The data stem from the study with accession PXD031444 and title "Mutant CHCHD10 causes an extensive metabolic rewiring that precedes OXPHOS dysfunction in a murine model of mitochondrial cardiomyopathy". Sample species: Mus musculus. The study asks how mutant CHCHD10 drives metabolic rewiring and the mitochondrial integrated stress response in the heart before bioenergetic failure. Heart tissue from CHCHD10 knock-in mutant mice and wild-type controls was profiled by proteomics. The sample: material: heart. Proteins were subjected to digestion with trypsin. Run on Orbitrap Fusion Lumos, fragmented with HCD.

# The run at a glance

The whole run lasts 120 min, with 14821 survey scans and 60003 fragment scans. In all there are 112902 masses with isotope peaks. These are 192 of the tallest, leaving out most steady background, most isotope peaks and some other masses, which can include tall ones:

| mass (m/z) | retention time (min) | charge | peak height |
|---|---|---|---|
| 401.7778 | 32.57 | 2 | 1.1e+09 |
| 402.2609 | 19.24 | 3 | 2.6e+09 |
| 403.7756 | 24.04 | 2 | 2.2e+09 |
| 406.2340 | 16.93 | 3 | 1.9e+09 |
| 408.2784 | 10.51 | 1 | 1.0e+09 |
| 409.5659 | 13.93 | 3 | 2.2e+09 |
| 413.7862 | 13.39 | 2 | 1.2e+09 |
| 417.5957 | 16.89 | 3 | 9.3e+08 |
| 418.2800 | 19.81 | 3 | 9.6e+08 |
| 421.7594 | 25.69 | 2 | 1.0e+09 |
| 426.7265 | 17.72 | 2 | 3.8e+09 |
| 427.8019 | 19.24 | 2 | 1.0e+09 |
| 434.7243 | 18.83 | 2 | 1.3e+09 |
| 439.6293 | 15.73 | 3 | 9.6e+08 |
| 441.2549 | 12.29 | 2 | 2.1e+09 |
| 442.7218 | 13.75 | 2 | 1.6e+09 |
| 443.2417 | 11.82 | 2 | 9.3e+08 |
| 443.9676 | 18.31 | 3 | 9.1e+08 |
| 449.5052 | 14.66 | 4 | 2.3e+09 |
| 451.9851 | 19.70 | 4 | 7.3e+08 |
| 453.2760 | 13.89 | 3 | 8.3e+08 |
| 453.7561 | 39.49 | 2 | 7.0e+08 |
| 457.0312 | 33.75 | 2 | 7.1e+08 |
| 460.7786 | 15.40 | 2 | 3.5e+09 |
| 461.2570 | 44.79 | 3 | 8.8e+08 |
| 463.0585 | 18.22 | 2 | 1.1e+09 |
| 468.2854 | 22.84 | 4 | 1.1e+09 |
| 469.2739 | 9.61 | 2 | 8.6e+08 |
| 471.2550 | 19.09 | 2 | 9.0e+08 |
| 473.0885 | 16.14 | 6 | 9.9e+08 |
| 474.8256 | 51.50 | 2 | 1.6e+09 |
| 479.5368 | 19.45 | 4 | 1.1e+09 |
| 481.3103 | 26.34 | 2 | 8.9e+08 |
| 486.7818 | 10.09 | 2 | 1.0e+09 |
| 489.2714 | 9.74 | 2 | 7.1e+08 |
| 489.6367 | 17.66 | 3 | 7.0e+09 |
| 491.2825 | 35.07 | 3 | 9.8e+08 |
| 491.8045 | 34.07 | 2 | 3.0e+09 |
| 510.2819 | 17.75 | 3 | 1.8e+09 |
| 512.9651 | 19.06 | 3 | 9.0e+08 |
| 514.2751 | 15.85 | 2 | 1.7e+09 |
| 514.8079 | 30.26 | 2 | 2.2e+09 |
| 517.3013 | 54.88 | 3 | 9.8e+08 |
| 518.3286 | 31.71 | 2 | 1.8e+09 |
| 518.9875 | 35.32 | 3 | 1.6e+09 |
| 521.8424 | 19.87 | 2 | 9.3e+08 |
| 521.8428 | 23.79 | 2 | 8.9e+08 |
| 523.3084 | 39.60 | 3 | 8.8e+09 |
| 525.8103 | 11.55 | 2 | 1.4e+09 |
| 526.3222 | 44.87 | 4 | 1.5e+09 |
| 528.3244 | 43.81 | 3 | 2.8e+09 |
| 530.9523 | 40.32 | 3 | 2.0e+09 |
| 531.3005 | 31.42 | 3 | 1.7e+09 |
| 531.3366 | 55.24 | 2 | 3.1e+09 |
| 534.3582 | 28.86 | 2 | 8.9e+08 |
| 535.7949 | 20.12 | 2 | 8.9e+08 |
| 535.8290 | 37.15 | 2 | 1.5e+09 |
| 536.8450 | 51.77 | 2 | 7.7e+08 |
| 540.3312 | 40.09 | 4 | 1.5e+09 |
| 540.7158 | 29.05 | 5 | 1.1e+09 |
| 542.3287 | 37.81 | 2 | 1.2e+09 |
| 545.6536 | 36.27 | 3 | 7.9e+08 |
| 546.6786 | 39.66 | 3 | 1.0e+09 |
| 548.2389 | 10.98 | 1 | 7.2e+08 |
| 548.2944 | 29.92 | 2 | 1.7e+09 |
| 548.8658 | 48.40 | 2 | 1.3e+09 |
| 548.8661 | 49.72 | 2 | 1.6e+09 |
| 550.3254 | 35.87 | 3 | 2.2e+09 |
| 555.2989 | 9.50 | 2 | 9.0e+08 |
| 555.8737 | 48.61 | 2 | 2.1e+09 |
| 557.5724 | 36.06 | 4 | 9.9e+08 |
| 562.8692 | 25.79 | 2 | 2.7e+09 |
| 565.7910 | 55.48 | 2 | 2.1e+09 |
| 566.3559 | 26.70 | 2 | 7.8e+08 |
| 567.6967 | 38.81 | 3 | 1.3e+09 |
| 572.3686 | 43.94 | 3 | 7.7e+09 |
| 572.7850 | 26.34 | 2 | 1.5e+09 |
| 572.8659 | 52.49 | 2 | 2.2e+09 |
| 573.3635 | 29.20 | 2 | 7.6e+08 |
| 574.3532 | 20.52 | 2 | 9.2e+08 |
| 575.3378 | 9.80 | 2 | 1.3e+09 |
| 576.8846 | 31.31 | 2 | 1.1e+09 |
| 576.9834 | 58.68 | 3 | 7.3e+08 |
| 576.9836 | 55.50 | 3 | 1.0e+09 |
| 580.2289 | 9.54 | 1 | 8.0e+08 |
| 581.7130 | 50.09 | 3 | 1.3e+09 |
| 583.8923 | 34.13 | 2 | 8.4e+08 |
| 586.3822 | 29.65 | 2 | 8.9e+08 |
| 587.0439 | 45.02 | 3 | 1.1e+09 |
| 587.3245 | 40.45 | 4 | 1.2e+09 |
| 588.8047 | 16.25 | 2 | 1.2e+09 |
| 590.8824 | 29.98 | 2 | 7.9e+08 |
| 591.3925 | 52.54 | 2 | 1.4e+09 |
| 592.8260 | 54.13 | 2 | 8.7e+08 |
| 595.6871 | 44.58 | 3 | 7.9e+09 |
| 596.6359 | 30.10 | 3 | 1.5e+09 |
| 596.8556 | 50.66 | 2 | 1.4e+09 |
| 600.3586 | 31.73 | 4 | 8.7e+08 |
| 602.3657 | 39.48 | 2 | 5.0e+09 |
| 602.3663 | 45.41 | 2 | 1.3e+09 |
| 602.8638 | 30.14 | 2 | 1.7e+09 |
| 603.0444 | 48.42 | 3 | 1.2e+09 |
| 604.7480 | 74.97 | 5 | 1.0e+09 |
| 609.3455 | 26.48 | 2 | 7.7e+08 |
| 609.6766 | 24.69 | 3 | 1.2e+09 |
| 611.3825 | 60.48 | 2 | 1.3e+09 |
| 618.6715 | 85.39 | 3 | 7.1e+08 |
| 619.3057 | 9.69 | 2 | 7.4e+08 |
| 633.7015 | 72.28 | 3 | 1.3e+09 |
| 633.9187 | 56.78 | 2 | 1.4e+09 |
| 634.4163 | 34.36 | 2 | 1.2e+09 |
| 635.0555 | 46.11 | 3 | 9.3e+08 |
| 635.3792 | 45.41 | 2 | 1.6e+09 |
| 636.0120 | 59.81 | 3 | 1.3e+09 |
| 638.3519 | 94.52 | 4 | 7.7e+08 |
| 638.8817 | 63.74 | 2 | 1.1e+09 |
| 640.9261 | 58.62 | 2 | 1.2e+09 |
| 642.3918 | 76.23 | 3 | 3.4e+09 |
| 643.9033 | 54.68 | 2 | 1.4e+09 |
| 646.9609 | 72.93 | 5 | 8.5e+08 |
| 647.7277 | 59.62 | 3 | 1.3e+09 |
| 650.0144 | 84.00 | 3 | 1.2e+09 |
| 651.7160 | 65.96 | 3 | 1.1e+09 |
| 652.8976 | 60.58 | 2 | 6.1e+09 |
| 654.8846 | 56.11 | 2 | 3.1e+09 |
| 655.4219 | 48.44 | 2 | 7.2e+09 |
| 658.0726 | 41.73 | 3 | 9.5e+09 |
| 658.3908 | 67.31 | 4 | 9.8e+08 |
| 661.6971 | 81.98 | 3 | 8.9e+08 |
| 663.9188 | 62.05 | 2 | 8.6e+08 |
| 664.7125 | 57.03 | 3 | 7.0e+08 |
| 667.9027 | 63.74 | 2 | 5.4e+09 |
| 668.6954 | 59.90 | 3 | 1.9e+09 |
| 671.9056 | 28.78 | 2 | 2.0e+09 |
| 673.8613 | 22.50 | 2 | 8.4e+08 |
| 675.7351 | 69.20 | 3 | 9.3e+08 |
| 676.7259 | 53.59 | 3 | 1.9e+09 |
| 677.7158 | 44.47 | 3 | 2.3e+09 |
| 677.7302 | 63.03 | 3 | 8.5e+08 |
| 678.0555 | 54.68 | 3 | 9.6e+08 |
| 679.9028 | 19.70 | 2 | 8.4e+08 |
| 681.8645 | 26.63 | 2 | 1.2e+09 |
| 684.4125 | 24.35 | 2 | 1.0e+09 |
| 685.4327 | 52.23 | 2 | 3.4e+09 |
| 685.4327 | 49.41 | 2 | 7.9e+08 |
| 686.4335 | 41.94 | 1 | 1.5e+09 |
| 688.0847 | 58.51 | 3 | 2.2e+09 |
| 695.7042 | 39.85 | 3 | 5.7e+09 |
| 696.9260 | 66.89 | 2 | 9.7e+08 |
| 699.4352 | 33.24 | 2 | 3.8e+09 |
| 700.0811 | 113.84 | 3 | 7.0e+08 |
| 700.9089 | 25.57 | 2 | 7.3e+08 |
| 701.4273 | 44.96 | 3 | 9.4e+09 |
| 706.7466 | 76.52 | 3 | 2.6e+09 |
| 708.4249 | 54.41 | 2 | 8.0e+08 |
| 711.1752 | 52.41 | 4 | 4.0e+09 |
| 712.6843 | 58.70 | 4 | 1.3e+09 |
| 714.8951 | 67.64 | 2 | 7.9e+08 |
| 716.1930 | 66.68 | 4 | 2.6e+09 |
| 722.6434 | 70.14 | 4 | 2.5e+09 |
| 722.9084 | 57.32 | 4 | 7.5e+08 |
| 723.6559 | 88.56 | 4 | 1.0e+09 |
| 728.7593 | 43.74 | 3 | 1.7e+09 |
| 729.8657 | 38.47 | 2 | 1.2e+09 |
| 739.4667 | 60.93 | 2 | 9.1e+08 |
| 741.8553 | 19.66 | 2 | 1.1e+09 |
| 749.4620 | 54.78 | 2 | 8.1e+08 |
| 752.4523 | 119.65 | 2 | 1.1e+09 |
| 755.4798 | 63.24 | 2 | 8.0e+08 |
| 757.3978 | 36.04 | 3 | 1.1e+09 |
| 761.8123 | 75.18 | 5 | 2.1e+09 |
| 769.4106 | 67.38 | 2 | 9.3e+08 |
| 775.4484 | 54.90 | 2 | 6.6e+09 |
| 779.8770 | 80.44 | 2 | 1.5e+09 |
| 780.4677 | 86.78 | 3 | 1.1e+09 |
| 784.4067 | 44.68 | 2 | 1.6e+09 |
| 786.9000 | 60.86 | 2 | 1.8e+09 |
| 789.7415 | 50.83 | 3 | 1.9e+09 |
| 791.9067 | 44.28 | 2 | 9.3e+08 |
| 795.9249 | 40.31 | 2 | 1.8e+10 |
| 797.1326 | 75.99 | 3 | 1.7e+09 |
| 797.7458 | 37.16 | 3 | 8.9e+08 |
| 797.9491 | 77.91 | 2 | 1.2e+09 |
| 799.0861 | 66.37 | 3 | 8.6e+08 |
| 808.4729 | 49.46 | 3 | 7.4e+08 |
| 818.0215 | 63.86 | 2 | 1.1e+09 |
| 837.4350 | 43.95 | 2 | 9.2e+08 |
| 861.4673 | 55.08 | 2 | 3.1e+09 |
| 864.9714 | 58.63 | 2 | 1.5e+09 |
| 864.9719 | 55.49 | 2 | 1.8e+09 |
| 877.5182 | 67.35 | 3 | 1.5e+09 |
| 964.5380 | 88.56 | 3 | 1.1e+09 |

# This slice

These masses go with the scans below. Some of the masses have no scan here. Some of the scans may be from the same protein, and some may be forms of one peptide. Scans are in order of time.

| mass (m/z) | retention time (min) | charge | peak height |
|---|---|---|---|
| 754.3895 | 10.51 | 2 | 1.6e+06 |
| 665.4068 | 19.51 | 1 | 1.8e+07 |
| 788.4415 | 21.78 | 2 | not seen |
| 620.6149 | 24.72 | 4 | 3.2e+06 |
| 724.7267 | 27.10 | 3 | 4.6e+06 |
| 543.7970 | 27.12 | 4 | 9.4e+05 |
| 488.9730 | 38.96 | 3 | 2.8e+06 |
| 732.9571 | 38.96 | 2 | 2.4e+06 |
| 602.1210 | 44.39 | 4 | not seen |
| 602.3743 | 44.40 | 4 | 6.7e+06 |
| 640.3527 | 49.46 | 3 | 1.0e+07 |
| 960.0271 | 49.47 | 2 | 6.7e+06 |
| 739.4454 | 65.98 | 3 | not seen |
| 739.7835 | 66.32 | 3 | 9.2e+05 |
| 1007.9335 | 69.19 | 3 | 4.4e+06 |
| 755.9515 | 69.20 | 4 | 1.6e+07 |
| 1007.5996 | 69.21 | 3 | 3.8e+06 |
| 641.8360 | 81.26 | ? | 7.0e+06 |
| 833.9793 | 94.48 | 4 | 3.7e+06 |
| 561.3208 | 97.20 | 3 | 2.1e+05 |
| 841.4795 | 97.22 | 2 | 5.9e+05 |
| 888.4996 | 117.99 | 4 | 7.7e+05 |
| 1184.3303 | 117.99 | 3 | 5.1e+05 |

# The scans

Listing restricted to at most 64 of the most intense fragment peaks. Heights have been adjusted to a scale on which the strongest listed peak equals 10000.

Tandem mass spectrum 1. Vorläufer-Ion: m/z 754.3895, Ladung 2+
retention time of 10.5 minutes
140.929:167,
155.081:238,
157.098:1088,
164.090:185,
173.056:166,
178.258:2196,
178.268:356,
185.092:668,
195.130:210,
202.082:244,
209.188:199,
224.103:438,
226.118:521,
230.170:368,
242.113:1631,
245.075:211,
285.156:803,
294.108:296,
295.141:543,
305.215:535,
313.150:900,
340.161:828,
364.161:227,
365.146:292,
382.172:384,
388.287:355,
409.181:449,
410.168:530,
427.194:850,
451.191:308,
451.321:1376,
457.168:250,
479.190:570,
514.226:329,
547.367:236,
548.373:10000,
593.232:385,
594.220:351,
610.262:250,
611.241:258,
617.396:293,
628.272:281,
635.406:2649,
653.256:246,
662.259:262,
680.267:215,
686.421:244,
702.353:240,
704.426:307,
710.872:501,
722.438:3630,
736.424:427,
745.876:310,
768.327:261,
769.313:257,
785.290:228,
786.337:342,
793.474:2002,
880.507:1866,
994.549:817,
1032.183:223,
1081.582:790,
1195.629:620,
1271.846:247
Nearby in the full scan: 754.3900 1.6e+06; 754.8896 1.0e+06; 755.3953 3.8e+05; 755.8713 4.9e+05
Sequences that fit:
- SPGANSNSASSPK(+304.21) (confidence 99%)
Annotation: 155.08 -> int(PG), 157.10 -> a2, 185.09 -> b2, 202.08 -> int(NS), 224.10 -> b3-H2O, 226.12 -> int(PGA), 242.11 -> b3, 285.16 -> a4, 295.14 -> b4-H2O, 305.22 -> intact tag, 313.15 -> b4, 340.16 -> int(PGAN), 409.18 -> b5-H2O, 410.17 -> b5-NH3, 427.19 -> b5, 451.32 -> y1, 514.23 -> b6, 548.37 -> y2, 610.26 -> b7-H2O, 611.24 -> b7-NH3, 617.40 -> y3-H2O, 628.27 -> b7, 635.41 -> y3, 702.35 -> y12-NH3++, 704.43 -> y4-H2O, 710.87 -> y12++, 722.44 -> y4, 745.88 -> parent-NH3++, 768.33 -> b9-H2O, 769.31 -> b9-NH3, 786.34 -> b9, 793.47 -> y5, 880.51 -> y6, 994.55 -> y7, 1081.58 -> y8, 1195.63 -> y9

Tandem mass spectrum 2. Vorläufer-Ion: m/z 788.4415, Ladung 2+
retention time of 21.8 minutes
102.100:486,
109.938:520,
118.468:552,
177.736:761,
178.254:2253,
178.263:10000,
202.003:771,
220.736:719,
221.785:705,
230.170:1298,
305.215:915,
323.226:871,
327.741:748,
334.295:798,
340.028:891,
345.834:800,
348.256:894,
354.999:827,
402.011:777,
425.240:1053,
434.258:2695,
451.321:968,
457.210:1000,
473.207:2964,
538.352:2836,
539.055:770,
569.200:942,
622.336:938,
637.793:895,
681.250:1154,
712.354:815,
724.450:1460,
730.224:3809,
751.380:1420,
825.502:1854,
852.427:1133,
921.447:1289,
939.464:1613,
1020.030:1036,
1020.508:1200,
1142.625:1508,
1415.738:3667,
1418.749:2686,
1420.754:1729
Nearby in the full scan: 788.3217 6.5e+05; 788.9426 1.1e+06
Sequences that fit:
- (+304.21)-ETSETSVSK(+304.21) (confidence 99%)
Annotation: 305.22 -> intact tag, 434.26 -> b1, 451.32 -> y1, 538.35 -> y2, 622.34 -> b3, 724.45 -> y4, 751.38 -> b4, 825.50 -> y5, 852.43 -> b5, 921.45 -> b6-H2O, 939.46 -> b6, 1142.63 -> y8

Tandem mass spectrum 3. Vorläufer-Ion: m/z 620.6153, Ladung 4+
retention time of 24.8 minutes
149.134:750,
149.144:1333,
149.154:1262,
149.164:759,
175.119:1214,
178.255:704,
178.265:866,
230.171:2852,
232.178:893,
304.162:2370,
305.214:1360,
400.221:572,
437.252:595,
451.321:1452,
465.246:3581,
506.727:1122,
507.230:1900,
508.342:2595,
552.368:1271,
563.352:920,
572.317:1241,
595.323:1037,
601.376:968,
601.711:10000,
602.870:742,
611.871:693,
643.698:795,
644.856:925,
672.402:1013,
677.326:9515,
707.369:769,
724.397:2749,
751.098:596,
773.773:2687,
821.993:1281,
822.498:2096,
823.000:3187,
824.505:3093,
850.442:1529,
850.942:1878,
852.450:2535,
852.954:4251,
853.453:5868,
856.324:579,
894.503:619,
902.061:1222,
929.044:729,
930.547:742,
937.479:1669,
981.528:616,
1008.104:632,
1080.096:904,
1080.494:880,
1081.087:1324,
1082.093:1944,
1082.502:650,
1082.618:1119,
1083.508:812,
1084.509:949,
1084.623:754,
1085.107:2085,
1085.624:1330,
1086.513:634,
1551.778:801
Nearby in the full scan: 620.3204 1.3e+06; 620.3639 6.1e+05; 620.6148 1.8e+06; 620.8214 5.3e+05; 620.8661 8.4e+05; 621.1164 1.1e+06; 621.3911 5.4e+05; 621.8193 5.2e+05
Sequences that fit:
- (+304.21)-C(+57.02)PDPSSK(+304.21)K(+304.21)DTK(+304.21) (confidence 90%)
Annotation: 305.21 -> intact tag, 437.25 -> a1, 451.32 -> y1, 465.25 -> b1, 552.37 -> y2, 601.71 -> y8+++, 672.40 -> y10+++, 677.33 -> b3, 902.06 -> y8++, 1008.10 -> y10++

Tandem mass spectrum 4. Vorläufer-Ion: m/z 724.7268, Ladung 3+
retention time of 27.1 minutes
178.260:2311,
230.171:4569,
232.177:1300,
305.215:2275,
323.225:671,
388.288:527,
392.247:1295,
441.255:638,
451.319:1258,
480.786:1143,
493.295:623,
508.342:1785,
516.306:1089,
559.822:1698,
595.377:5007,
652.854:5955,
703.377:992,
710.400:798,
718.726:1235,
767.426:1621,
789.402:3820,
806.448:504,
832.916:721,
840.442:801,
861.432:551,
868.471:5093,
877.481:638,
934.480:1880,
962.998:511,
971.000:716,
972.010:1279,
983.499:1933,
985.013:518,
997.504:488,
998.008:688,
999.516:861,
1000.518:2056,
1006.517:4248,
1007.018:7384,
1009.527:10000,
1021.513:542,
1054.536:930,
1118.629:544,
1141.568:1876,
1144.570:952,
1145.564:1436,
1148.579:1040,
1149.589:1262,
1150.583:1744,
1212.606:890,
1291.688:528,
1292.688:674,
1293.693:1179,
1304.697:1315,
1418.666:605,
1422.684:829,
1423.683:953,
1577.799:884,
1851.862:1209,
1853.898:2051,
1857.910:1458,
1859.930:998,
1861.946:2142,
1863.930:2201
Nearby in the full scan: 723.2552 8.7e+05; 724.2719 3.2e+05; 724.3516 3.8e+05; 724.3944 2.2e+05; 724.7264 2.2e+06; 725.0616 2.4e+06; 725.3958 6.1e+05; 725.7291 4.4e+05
Sequences that fit:
- (+304.21)-QNQC(+57.02)VIISGESGSGK(+304.21) (confidence 90%)
Annotation: 305.22 -> intact tag, 451.32 -> y1, 508.34 -> y2, 595.38 -> y3, 718.73 -> parent-H2O+++, 861.43 -> y14-H2O++, 868.47 -> y6, 934.48 -> b5, 1304.70 -> b9, 1577.80 -> b12

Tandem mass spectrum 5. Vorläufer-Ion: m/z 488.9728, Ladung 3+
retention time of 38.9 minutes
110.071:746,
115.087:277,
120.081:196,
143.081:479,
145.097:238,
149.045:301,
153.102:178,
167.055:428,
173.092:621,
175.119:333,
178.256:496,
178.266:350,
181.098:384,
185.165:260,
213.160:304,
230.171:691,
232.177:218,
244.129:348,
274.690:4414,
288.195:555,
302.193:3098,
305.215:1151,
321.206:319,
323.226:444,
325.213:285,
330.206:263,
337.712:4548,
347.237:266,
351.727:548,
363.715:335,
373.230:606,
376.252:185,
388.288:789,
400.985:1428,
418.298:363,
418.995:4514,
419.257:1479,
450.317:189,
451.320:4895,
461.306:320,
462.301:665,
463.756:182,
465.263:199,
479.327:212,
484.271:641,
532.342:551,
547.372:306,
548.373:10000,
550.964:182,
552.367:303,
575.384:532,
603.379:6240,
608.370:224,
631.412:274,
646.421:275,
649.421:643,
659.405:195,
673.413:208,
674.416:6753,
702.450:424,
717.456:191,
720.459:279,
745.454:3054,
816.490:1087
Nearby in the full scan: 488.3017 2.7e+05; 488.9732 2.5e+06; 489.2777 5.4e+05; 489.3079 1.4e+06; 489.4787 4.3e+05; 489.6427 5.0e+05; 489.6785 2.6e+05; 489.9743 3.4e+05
Sequences that fit:
- (+304.21)-NALAAATPK(+304.21) (confidence 98%)
Annotation: 115.09 -> int(AA-CO), 143.08 -> int(AA), 145.10 -> int(AT-CO), 173.09 -> int(AT), 244.13 -> int(AAT), 274.69 -> y2++, 305.22 -> intact tag, 325.21 -> y3++, 351.73 -> y4-H2O++, 419.26 -> b1, 451.32 -> y1, 462.30 -> a2, 548.37 -> y2, 575.38 -> a3, 603.38 -> b3, 631.41 -> y3-H2O, 646.42 -> a4, 649.42 -> y3, 674.42 -> b4, 702.45 -> y4-H2O, 717.46 -> a5, 720.46 -> y4, 745.45 -> b5, 816.49 -> b6

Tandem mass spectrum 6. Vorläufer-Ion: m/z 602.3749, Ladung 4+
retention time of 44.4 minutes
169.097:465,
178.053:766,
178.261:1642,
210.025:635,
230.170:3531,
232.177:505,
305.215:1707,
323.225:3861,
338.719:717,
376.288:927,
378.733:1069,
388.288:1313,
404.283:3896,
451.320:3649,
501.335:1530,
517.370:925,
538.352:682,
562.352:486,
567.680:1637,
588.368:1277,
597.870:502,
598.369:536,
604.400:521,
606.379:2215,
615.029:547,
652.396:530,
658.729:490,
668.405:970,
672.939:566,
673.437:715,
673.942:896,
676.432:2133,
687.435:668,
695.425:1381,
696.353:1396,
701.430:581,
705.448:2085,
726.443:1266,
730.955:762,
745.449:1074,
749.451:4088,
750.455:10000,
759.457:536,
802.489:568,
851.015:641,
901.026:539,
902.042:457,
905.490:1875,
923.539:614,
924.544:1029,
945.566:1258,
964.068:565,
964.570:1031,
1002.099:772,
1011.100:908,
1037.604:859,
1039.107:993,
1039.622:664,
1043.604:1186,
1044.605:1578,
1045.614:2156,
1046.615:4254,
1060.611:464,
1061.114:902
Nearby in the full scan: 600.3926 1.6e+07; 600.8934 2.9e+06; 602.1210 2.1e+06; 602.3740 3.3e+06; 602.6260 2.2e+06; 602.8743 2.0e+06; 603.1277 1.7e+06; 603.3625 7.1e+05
Sequences that fit:
- (+304.21)-VTTVPPEK(+304.21)PATPQK(+304.21) selected as M+1 (confidence 99%)
Annotation: 305.22 -> intact tag, 338.72 -> y3++, 376.29 -> a1, 404.28 -> b1, 451.32 -> y1, 562.35 -> y2-NH3, 567.68 -> y10+++, 588.37 -> b3-H2O, 606.38 -> b3, 676.43 -> y3, 687.44 -> b4-H2O, 705.45 -> b4, 730.96 -> b8++, 745.45 -> y8-NH3++, 802.49 -> parent+++, 851.02 -> y10++, 924.54 -> int(PPEK(+304.21)PA), 945.57 -> y6

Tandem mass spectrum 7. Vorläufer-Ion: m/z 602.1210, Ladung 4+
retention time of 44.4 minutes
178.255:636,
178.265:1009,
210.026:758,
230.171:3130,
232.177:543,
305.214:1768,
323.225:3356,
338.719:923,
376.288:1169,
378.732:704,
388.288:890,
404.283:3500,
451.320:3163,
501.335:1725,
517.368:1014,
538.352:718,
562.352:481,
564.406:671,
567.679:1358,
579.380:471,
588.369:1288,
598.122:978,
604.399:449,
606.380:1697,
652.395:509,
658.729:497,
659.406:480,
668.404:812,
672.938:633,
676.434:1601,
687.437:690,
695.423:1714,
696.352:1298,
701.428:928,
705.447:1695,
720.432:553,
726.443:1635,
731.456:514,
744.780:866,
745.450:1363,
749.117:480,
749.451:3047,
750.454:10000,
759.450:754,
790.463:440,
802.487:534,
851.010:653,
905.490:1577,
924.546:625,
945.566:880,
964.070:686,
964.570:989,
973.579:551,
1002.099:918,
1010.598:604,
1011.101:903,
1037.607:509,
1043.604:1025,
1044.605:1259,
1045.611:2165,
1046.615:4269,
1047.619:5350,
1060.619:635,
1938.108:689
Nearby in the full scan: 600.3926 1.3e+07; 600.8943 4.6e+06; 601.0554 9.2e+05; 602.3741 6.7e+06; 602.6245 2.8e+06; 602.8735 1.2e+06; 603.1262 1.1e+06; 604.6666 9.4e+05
Sequences that fit:
- (+304.21)-VTTVPPEK(+304.21)PATPQK(+304.21) (confidence 99%)
Annotation: 305.21 -> intact tag, 338.72 -> y3++, 376.29 -> a1, 404.28 -> b1, 451.32 -> y1, 562.35 -> y2-NH3, 567.68 -> y10+++, 579.38 -> y2, 588.37 -> b3-H2O, 606.38 -> b3, 659.41 -> y3-NH3, 676.43 -> y3, 687.44 -> b4-H2O, 705.45 -> b4, 745.45 -> y8-NH3++, 802.49 -> parent+++, 851.01 -> y10++, 924.55 -> int(PPEK(+304.21)PA), 945.57 -> y6, 1010.60 -> b7-H2O, 1938.11 -> b13-NH3

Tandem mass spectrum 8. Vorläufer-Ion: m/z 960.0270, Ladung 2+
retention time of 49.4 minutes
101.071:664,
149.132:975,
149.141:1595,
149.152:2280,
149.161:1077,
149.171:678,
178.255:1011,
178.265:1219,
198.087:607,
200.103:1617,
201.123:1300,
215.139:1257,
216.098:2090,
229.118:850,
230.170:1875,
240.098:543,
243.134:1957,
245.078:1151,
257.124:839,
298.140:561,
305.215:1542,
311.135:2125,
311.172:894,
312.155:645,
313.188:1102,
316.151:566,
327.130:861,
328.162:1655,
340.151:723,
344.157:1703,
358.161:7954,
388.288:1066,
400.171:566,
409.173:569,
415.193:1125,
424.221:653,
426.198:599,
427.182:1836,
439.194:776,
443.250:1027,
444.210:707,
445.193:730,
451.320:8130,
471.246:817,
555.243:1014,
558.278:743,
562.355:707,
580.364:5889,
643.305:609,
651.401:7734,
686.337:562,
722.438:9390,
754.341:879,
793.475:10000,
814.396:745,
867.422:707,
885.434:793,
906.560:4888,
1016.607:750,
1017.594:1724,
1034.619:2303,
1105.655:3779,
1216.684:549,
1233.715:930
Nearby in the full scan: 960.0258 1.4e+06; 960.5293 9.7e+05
Sequences that fit:
- IEDLSQQAQLAAAEK(+304.21) (confidence 99%)
Annotation: 101.07 -> Q immonium, 198.09 -> int(SQ-H2O), 200.10 -> int(QA), 201.12 -> int(LS), 215.14 -> a2, 216.10 -> int(SQ), 229.12 -> int(DL), 243.13 -> b2, 245.08 -> int(ED), 257.12 -> int(QQ), 298.14 -> int(DLS-H2O), 305.22 -> intact tag, 313.19 -> int(AQL), 316.15 -> int(DLS), 328.16 -> int(QQA), 340.15 -> b3-H2O, 344.16 -> int(SQQ), 358.16 -> b3, 415.19 -> int(SQQA), 443.25 -> a4, 444.21 -> int(DLSQ), 445.19 -> int(EDLS), 451.32 -> y1, 471.25 -> b4, 558.28 -> b5, 562.36 -> y2-H2O, 580.36 -> y2, 651.40 -> y3, 686.34 -> b6, 722.44 -> y4, 793.48 -> y5, 814.40 -> b7, 867.42 -> b8-H2O, 885.43 -> b8, 906.56 -> y6, 1016.61 -> y7-H2O, 1017.59 -> y7-NH3, 1034.62 -> y7, 1105.66 -> y8, 1216.68 -> y9-NH3, 1233.72 -> y9

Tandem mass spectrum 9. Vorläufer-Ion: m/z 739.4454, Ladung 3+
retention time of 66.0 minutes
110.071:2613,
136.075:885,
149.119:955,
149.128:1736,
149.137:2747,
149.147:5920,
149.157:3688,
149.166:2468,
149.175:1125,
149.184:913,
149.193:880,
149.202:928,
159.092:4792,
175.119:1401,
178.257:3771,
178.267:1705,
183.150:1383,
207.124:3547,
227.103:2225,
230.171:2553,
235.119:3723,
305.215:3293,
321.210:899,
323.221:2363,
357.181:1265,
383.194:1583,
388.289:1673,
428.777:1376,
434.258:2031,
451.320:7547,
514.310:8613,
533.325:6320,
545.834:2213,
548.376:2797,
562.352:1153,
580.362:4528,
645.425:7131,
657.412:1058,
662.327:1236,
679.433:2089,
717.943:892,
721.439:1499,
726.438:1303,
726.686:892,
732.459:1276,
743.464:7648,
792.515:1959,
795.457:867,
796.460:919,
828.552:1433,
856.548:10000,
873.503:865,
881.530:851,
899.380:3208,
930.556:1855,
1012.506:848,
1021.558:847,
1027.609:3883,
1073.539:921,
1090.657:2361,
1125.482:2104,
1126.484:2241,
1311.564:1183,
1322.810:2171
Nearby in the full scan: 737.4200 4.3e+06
Sequences that fit:
- (+304.21)-EVPLLPHVPPTSPPK(+304.21) (confidence 90%)
Annotation: 110.07 -> H immonium, 207.12 -> int(PH-CO), 235.12 -> int(PH), 305.22 -> intact tag, 323.22 -> y3++, 383.19 -> int(PPTS), 434.26 -> b1, 451.32 -> y1, 514.31 -> y7++, 533.33 -> b2, 545.83 -> b7++, 548.38 -> y2, 645.43 -> y3, 657.41 -> int(PLLPHV), 732.46 -> y4, 743.46 -> b4, 828.55 -> a5, 856.55 -> b5, 930.56 -> y6, 1027.61 -> y7, 1090.66 -> b7

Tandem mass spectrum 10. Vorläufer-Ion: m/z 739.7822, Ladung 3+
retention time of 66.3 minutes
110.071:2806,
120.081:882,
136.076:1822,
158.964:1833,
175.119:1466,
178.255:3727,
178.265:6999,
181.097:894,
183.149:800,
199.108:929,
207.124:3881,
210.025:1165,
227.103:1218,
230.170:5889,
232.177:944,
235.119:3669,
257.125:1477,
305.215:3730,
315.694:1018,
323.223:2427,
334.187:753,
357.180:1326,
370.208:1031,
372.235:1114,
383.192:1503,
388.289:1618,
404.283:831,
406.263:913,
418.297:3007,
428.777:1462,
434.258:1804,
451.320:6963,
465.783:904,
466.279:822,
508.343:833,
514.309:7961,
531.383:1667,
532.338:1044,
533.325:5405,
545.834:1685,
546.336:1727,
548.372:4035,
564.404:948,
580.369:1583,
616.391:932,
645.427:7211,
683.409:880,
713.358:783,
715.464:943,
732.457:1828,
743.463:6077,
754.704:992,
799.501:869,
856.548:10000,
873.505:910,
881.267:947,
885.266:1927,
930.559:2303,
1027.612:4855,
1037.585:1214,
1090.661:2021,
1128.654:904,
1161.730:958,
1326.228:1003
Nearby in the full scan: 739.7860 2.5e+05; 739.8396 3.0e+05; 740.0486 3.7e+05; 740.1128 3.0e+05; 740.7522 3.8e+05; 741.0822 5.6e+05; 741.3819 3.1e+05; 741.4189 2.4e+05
Sequences that fit:
- (+304.21)-EVPLLPHVPPTSPPK(+304.21) selected as M+1 (confidence 99%)
Annotation: 110.07 -> H immonium, 181.10 -> int(PT-H2O), 199.11 -> int(PT), 207.12 -> int(PH-CO), 235.12 -> int(PH), 305.22 -> intact tag, 334.19 -> int(PHV), 383.19 -> int(PPTS), 406.26 -> a1, 434.26 -> b1, 451.32 -> y1, 465.78 -> y6++, 514.31 -> y7++, 533.33 -> b2, 545.83 -> b7++, 546.34 -> b7++ 13C, 548.37 -> y2, 645.43 -> y3, 683.41 -> b10-H2O++, 715.46 -> a4, 732.46 -> y4, 743.46 -> b4, 856.55 -> b5, 930.56 -> y6, 1027.61 -> y7, 1090.66 -> b7

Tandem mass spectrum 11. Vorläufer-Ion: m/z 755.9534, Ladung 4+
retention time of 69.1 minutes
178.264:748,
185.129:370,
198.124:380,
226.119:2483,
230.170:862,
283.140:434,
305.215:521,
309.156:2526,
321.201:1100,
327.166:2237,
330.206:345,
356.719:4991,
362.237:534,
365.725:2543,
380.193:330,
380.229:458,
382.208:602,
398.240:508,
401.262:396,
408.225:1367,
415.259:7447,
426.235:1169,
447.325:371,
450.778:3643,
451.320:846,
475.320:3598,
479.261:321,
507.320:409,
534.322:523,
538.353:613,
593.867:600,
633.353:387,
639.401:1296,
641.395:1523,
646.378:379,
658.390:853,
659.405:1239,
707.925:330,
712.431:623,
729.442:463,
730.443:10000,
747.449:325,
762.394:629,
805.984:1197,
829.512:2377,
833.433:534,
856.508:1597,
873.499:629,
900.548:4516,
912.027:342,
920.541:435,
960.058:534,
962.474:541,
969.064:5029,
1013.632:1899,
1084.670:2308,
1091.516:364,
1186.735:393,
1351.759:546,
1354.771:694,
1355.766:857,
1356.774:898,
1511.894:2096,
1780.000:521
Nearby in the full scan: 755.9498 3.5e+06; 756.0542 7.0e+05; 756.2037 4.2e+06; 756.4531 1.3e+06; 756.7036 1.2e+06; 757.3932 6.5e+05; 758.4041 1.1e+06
Sequences that fit:
- (+304.21)-GLPSAVALAPQTVPVEK(+304.21)DTSK(+304.21) (confidence 99%)
Annotation: 185.13 -> int(AL), 198.12 -> int(PQ-CO), 226.12 -> int(PQ), 305.22 -> intact tag, 309.16 -> int(PQT-H2O), 327.17 -> int(PQT), 362.24 -> b1, 426.24 -> int(PQTV), 447.33 -> a2, 451.32 -> y1, 475.32 -> b2, 538.35 -> y2, 593.87 -> y5++, 639.40 -> y3, 641.40 -> b4-H2O, 646.38 -> y12+++, 658.39 -> y6++, 659.41 -> b4, 707.93 -> y7++, 712.43 -> b5-H2O, 730.44 -> b5, 747.45 -> y8-H2O++, 805.98 -> y9++, 829.51 -> b6, 856.51 -> y10++, 873.50 -> int(PVEK(+304.21)D), 900.55 -> b7, 912.03 -> y11-NH3++, 920.54 -> y11++, 960.06 -> y12-H2O++, 969.06 -> y12++, 1013.63 -> b8, 1084.67 -> b9, 1186.74 -> y5, 1511.89 -> y8

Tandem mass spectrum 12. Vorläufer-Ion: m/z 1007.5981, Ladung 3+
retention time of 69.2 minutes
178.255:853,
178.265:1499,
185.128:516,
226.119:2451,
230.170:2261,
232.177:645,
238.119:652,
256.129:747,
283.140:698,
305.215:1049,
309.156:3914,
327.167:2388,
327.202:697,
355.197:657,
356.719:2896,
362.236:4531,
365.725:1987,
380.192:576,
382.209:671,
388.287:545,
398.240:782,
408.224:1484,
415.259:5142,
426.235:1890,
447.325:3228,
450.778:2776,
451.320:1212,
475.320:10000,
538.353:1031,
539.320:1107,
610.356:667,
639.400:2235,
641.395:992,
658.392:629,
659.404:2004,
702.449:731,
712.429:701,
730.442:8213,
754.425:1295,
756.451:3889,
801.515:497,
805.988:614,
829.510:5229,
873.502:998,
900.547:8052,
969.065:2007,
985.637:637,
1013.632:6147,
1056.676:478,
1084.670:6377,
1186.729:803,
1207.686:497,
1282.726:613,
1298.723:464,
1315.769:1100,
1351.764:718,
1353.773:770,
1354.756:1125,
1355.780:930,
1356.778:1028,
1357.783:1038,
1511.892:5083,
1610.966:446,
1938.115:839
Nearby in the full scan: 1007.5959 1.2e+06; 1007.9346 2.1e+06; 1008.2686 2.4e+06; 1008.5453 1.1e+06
The same neutral mass as scan 11, in a different charge state and at about the same time. Shared peaks include scan 11's y1, y2, y3, y5, y6++, y8, y9++ and y12++.
Sequences that fit:
- (+304.21)-GLPSAVALAPQTVPVEK(+304.21)DTSK(+304.21) (confidence 99%)
Annotation: 185.13 -> int(AL), 226.12 -> int(PQ), 238.12 -> int(PSA-H2O), 256.13 -> int(PSA), 305.22 -> intact tag, 309.16 -> int(PQT-H2O), 327.17 -> int(PQT), 355.20 -> int(PSAV), 362.24 -> b1, 426.24 -> int(PQTV), 447.33 -> a2, 451.32 -> y1, 475.32 -> b2, 538.35 -> y2, 539.32 -> int(PSAVAL), 639.40 -> y3, 641.40 -> b4-H2O, 658.39 -> y6++, 659.40 -> b4, 702.45 -> a5, 712.43 -> b5-H2O, 730.44 -> b5, 754.43 -> y4, 756.45 -> y8++, 801.52 -> a6, 805.99 -> y9++, 829.51 -> b6, 873.50 -> int(PVEK(+304.21)D), 900.55 -> b7, 969.07 -> y12++, 985.64 -> a8, 1013.63 -> b8, 1056.68 -> a9, 1084.67 -> b9, 1186.73 -> y5, 1315.77 -> y6, 1511.89 -> y8, 1610.97 -> y9

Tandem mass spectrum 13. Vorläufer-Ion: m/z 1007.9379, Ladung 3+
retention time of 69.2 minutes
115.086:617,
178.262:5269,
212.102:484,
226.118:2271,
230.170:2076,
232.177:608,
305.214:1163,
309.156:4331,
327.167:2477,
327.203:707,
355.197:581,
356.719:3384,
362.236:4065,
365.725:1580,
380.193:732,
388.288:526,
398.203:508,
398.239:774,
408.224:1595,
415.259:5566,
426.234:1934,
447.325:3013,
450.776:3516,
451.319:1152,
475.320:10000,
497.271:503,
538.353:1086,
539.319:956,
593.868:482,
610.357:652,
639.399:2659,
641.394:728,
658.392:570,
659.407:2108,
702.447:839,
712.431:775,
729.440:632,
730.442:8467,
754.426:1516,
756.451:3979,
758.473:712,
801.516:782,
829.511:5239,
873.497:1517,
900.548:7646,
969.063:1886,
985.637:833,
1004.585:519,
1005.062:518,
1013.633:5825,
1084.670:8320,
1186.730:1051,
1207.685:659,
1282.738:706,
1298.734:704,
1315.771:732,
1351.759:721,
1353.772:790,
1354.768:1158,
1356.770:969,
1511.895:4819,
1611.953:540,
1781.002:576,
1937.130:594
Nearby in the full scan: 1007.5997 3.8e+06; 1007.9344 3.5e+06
Sequences that fit:
- (+304.21)-GLPSAVALAPQTVPVEK(+304.21)DTSK(+304.21) selected as M+1 (confidence 99%)
Annotation: 226.12 -> int(PQ), 305.21 -> intact tag, 309.16 -> int(PQT-H2O), 327.17 -> int(PQT), 355.20 -> int(PSAV), 362.24 -> b1, 398.20 -> int(APQT), 426.23 -> int(PQTV), 447.33 -> a2, 451.32 -> y1, 475.32 -> b2, 538.35 -> y2, 539.32 -> int(PSAVAL), 593.87 -> y5++, 639.40 -> y3, 641.39 -> b4-H2O, 658.39 -> y6++, 659.41 -> b4, 702.45 -> a5, 712.43 -> b5-H2O, 730.44 -> b5, 754.43 -> y4, 756.45 -> y8++, 758.47 -> int(PVEK(+304.21)), 801.52 -> a6, 829.51 -> b6, 873.50 -> int(PVEK(+304.21)D), 900.55 -> b7, 969.06 -> y12++, 985.64 -> a8, 1004.59 -> y13++, 1013.63 -> b8, 1084.67 -> b9, 1186.73 -> y5, 1315.77 -> y6, 1511.90 -> y8, 1937.13 -> y12

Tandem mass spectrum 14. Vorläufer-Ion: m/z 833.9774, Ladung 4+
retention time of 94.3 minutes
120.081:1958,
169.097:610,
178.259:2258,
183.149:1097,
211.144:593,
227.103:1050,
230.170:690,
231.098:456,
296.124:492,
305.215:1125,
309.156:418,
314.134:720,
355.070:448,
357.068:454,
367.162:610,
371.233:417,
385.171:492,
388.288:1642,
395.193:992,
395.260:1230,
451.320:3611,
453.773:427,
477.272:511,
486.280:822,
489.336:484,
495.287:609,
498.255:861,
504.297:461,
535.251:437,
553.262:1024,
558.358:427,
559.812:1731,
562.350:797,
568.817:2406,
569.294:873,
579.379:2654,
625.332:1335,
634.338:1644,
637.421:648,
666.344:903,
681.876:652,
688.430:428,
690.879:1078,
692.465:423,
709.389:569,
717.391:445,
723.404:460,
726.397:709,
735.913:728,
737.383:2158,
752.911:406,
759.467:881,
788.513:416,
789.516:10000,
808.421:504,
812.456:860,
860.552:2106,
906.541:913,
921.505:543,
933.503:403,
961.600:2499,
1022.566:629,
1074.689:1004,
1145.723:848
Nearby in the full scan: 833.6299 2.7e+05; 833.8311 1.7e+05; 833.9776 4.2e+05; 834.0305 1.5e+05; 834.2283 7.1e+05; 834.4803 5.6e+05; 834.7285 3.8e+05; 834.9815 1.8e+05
Sequences that fit:
- (+304.21)-KGPTAFTEMLAAPAPESALAITAPIQK(+304.21) (confidence 80%)
- K(+304.21)GPTAFTEMLAAPAPESALAITAPIQK(+304.21) (confidence 20%)
Same sequence; the site is what is uncertain.
Annotation, assuming the first: 120.08 -> F immonium, 169.10 -> int(AP), 183.15 -> int(PI-CO), 211.14 -> int(PI), 227.10 -> int(PE), 231.10 -> int(TE), 296.12 -> int(PES-H2O), 305.22 -> intact tag, 314.13 -> int(PES), 371.23 -> b5-H2O++, 385.17 -> int(APES), 395.19 -> int(PAPE), 395.26 -> y4++, 451.32 -> y1, 453.77 -> b6++, 495.29 -> b7-H2O++, 498.26 -> int(PESAL), 504.30 -> b7++, 553.26 -> int(PAPESA), 559.81 -> b8-H2O++, 562.35 -> y2-NH3, 568.82 -> b8++, 569.29 -> int(PESALA), 579.38 -> y2, 625.33 -> b9-H2O++, 634.34 -> b9++, 681.88 -> b10-H2O++, 688.43 -> b4, 690.88 -> b10++, 692.47 -> y3, 717.39 -> b11-H2O++, 726.40 -> b11++, 752.91 -> b12-H2O++, 759.47 -> b5, 789.52 -> y4, 860.55 -> y5, 906.54 -> b6, 961.60 -> y6, 1074.69 -> y7, 1145.72 -> y8

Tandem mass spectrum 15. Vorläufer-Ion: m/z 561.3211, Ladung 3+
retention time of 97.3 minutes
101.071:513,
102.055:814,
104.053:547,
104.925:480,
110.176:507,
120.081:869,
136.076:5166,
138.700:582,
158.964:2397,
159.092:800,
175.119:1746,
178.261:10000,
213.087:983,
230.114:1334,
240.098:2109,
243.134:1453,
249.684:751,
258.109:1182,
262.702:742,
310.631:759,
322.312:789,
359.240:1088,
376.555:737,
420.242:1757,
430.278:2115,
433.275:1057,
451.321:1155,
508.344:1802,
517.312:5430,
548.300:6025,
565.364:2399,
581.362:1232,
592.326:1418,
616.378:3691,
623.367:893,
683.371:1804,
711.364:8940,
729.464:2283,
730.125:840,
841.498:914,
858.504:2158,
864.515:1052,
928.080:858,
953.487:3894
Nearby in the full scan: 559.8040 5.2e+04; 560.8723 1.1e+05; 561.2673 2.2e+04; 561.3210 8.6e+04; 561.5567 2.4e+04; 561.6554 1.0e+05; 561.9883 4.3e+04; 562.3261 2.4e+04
Sequences that fit:
- (+304.21)-DQYLELVSAALR (confidence 99%)
Annotation: 101.07 -> Q immonium, 102.06 -> E immonium, 136.08 -> Y immonium, 175.12 -> y1, 230.11 -> int(SAA), 243.13 -> int(LE), 359.24 -> y3, 420.24 -> b1, 430.28 -> y4, 517.31 -> y5, 548.30 -> b2, 616.38 -> y6, 683.37 -> a3, 711.36 -> b3, 729.46 -> y7, 858.50 -> y8, 953.49 -> b5

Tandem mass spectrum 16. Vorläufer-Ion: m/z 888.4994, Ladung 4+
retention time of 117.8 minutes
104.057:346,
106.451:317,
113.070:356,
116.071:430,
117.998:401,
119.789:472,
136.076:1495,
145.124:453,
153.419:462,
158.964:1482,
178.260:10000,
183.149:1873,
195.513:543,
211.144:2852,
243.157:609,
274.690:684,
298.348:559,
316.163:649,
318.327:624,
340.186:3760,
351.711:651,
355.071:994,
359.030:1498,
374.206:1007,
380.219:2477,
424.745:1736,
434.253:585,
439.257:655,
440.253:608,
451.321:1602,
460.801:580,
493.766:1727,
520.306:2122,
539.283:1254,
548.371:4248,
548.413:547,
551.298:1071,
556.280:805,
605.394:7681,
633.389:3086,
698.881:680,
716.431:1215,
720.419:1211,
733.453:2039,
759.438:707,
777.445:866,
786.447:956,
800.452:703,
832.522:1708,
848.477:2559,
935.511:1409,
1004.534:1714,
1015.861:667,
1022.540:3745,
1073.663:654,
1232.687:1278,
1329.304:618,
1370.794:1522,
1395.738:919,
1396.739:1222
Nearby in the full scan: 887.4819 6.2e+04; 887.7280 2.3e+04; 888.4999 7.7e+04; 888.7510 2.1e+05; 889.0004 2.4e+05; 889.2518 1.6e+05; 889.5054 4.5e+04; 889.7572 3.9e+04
Sequences that fit:
- (+304.21)-GSALSGASSPLYPLEVSFLPEAGLAVQGPK(+304.21) (confidence 99%)
Annotation: 136.08 -> Y immonium, 183.15 -> int(PL-CO), 211.14 -> int(PL), 274.69 -> y2++, 340.19 -> int(PLE), 374.21 -> int(PLY), 439.26 -> int(PLEV), 451.32 -> y1, 520.31 -> b3, 539.28 -> int(PEAGLA), 548.37 -> y2, 605.39 -> y3, 633.39 -> b4, 716.43 -> y4-NH3, 720.42 -> b5, 733.45 -> y4, 759.44 -> b6-H2O, 777.45 -> b6, 832.52 -> y5, 848.48 -> b7, 935.51 -> b8, 1004.53 -> b9-H2O, 1022.54 -> b9, 1073.66 -> y8, 1232.69 -> b11, 1370.79 -> y11, 1395.74 -> b12, 1396.74 -> b12 13C

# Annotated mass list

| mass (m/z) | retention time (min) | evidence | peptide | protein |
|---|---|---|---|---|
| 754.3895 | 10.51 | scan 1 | SPGANSNSASSPK(+304.21) | Naca |
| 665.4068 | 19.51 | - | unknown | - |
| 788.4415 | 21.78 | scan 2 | (+304.21)-ETSETSVSK(+304.21) | Naca |
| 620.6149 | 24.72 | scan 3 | (+304.21)-C(+57.02)PDPSSK(+304.21)K(+304.21)DTK(+304.21) | Naca |
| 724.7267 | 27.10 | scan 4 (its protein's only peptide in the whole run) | (+304.21)-QNQC(+57.02)VIISGESGSGK(+304.21) | Myo15a (rests on one peptide) |
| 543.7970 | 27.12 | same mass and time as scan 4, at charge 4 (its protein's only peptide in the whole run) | (+304.21)-QNQC(+57.02)VIISGESGSGK(+304.21) | Myo15a (rests on one peptide) |
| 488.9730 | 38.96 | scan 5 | (+304.21)-NALAAATPK(+304.21) | Naca |
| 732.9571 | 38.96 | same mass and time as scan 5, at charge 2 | (+304.21)-NALAAATPK(+304.21) | Naca |
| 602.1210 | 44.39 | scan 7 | (+304.21)-VTTVPPEK(+304.21)PATPQK(+304.21) | Naca |
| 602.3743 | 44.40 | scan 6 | (+304.21)-VTTVPPEK(+304.21)PATPQK(+304.21) selected as M+1 | Naca |
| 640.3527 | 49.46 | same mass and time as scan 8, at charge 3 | IEDLSQQAQLAAAEK(+304.21) | Naca |
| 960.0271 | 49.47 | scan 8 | IEDLSQQAQLAAAEK(+304.21) | Naca |
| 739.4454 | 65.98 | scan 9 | (+304.21)-EVPLLPHVPPTSPPK(+304.21) | Naca |
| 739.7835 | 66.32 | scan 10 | (+304.21)-EVPLLPHVPPTSPPK(+304.21) selected as M+1 | Naca |
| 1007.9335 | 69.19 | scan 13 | (+304.21)-GLPSAVALAPQTVPVEK(+304.21)DTSK(+304.21) selected as M+1 | Naca |
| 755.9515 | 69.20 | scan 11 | (+304.21)-GLPSAVALAPQTVPVEK(+304.21)DTSK(+304.21) | Naca |
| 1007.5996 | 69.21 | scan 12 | (+304.21)-GLPSAVALAPQTVPVEK(+304.21)DTSK(+304.21) | Naca |
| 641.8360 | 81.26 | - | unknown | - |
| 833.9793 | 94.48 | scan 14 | (+304.21)-KGPTAFTEMLAAPAPESALAITAPIQK(+304.21) (site uncertain) | Naca |
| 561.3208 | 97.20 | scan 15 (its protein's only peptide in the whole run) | (+304.21)-DQYLELVSAALR | Noa1 (rests on one peptide) |
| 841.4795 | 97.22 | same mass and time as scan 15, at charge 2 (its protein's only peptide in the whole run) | (+304.21)-DQYLELVSAALR | Noa1 (rests on one peptide) |
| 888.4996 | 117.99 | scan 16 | (+304.21)-GSALSGASSPLYPLEVSFLPEAGLAVQGPK(+304.21) | Naca |
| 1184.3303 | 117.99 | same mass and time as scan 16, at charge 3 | (+304.21)-GSALSGASSPLYPLEVSFLPEAGLAVQGPK(+304.21) | Naca |

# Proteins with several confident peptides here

- Scans 1, 2, 3, 5, 6, 7, 8, 9, 10, 11, 12, 13, 14 and 16: 10 peptides of Nascent polypeptide-associated complex subunit alpha, muscle-specific form (Naca, P70670). These scans cover residues 710-739, 876-884, 936-950, 1507-1520, 1702-1710, 1780-1851 and 2100-2114 of its 2187 residues.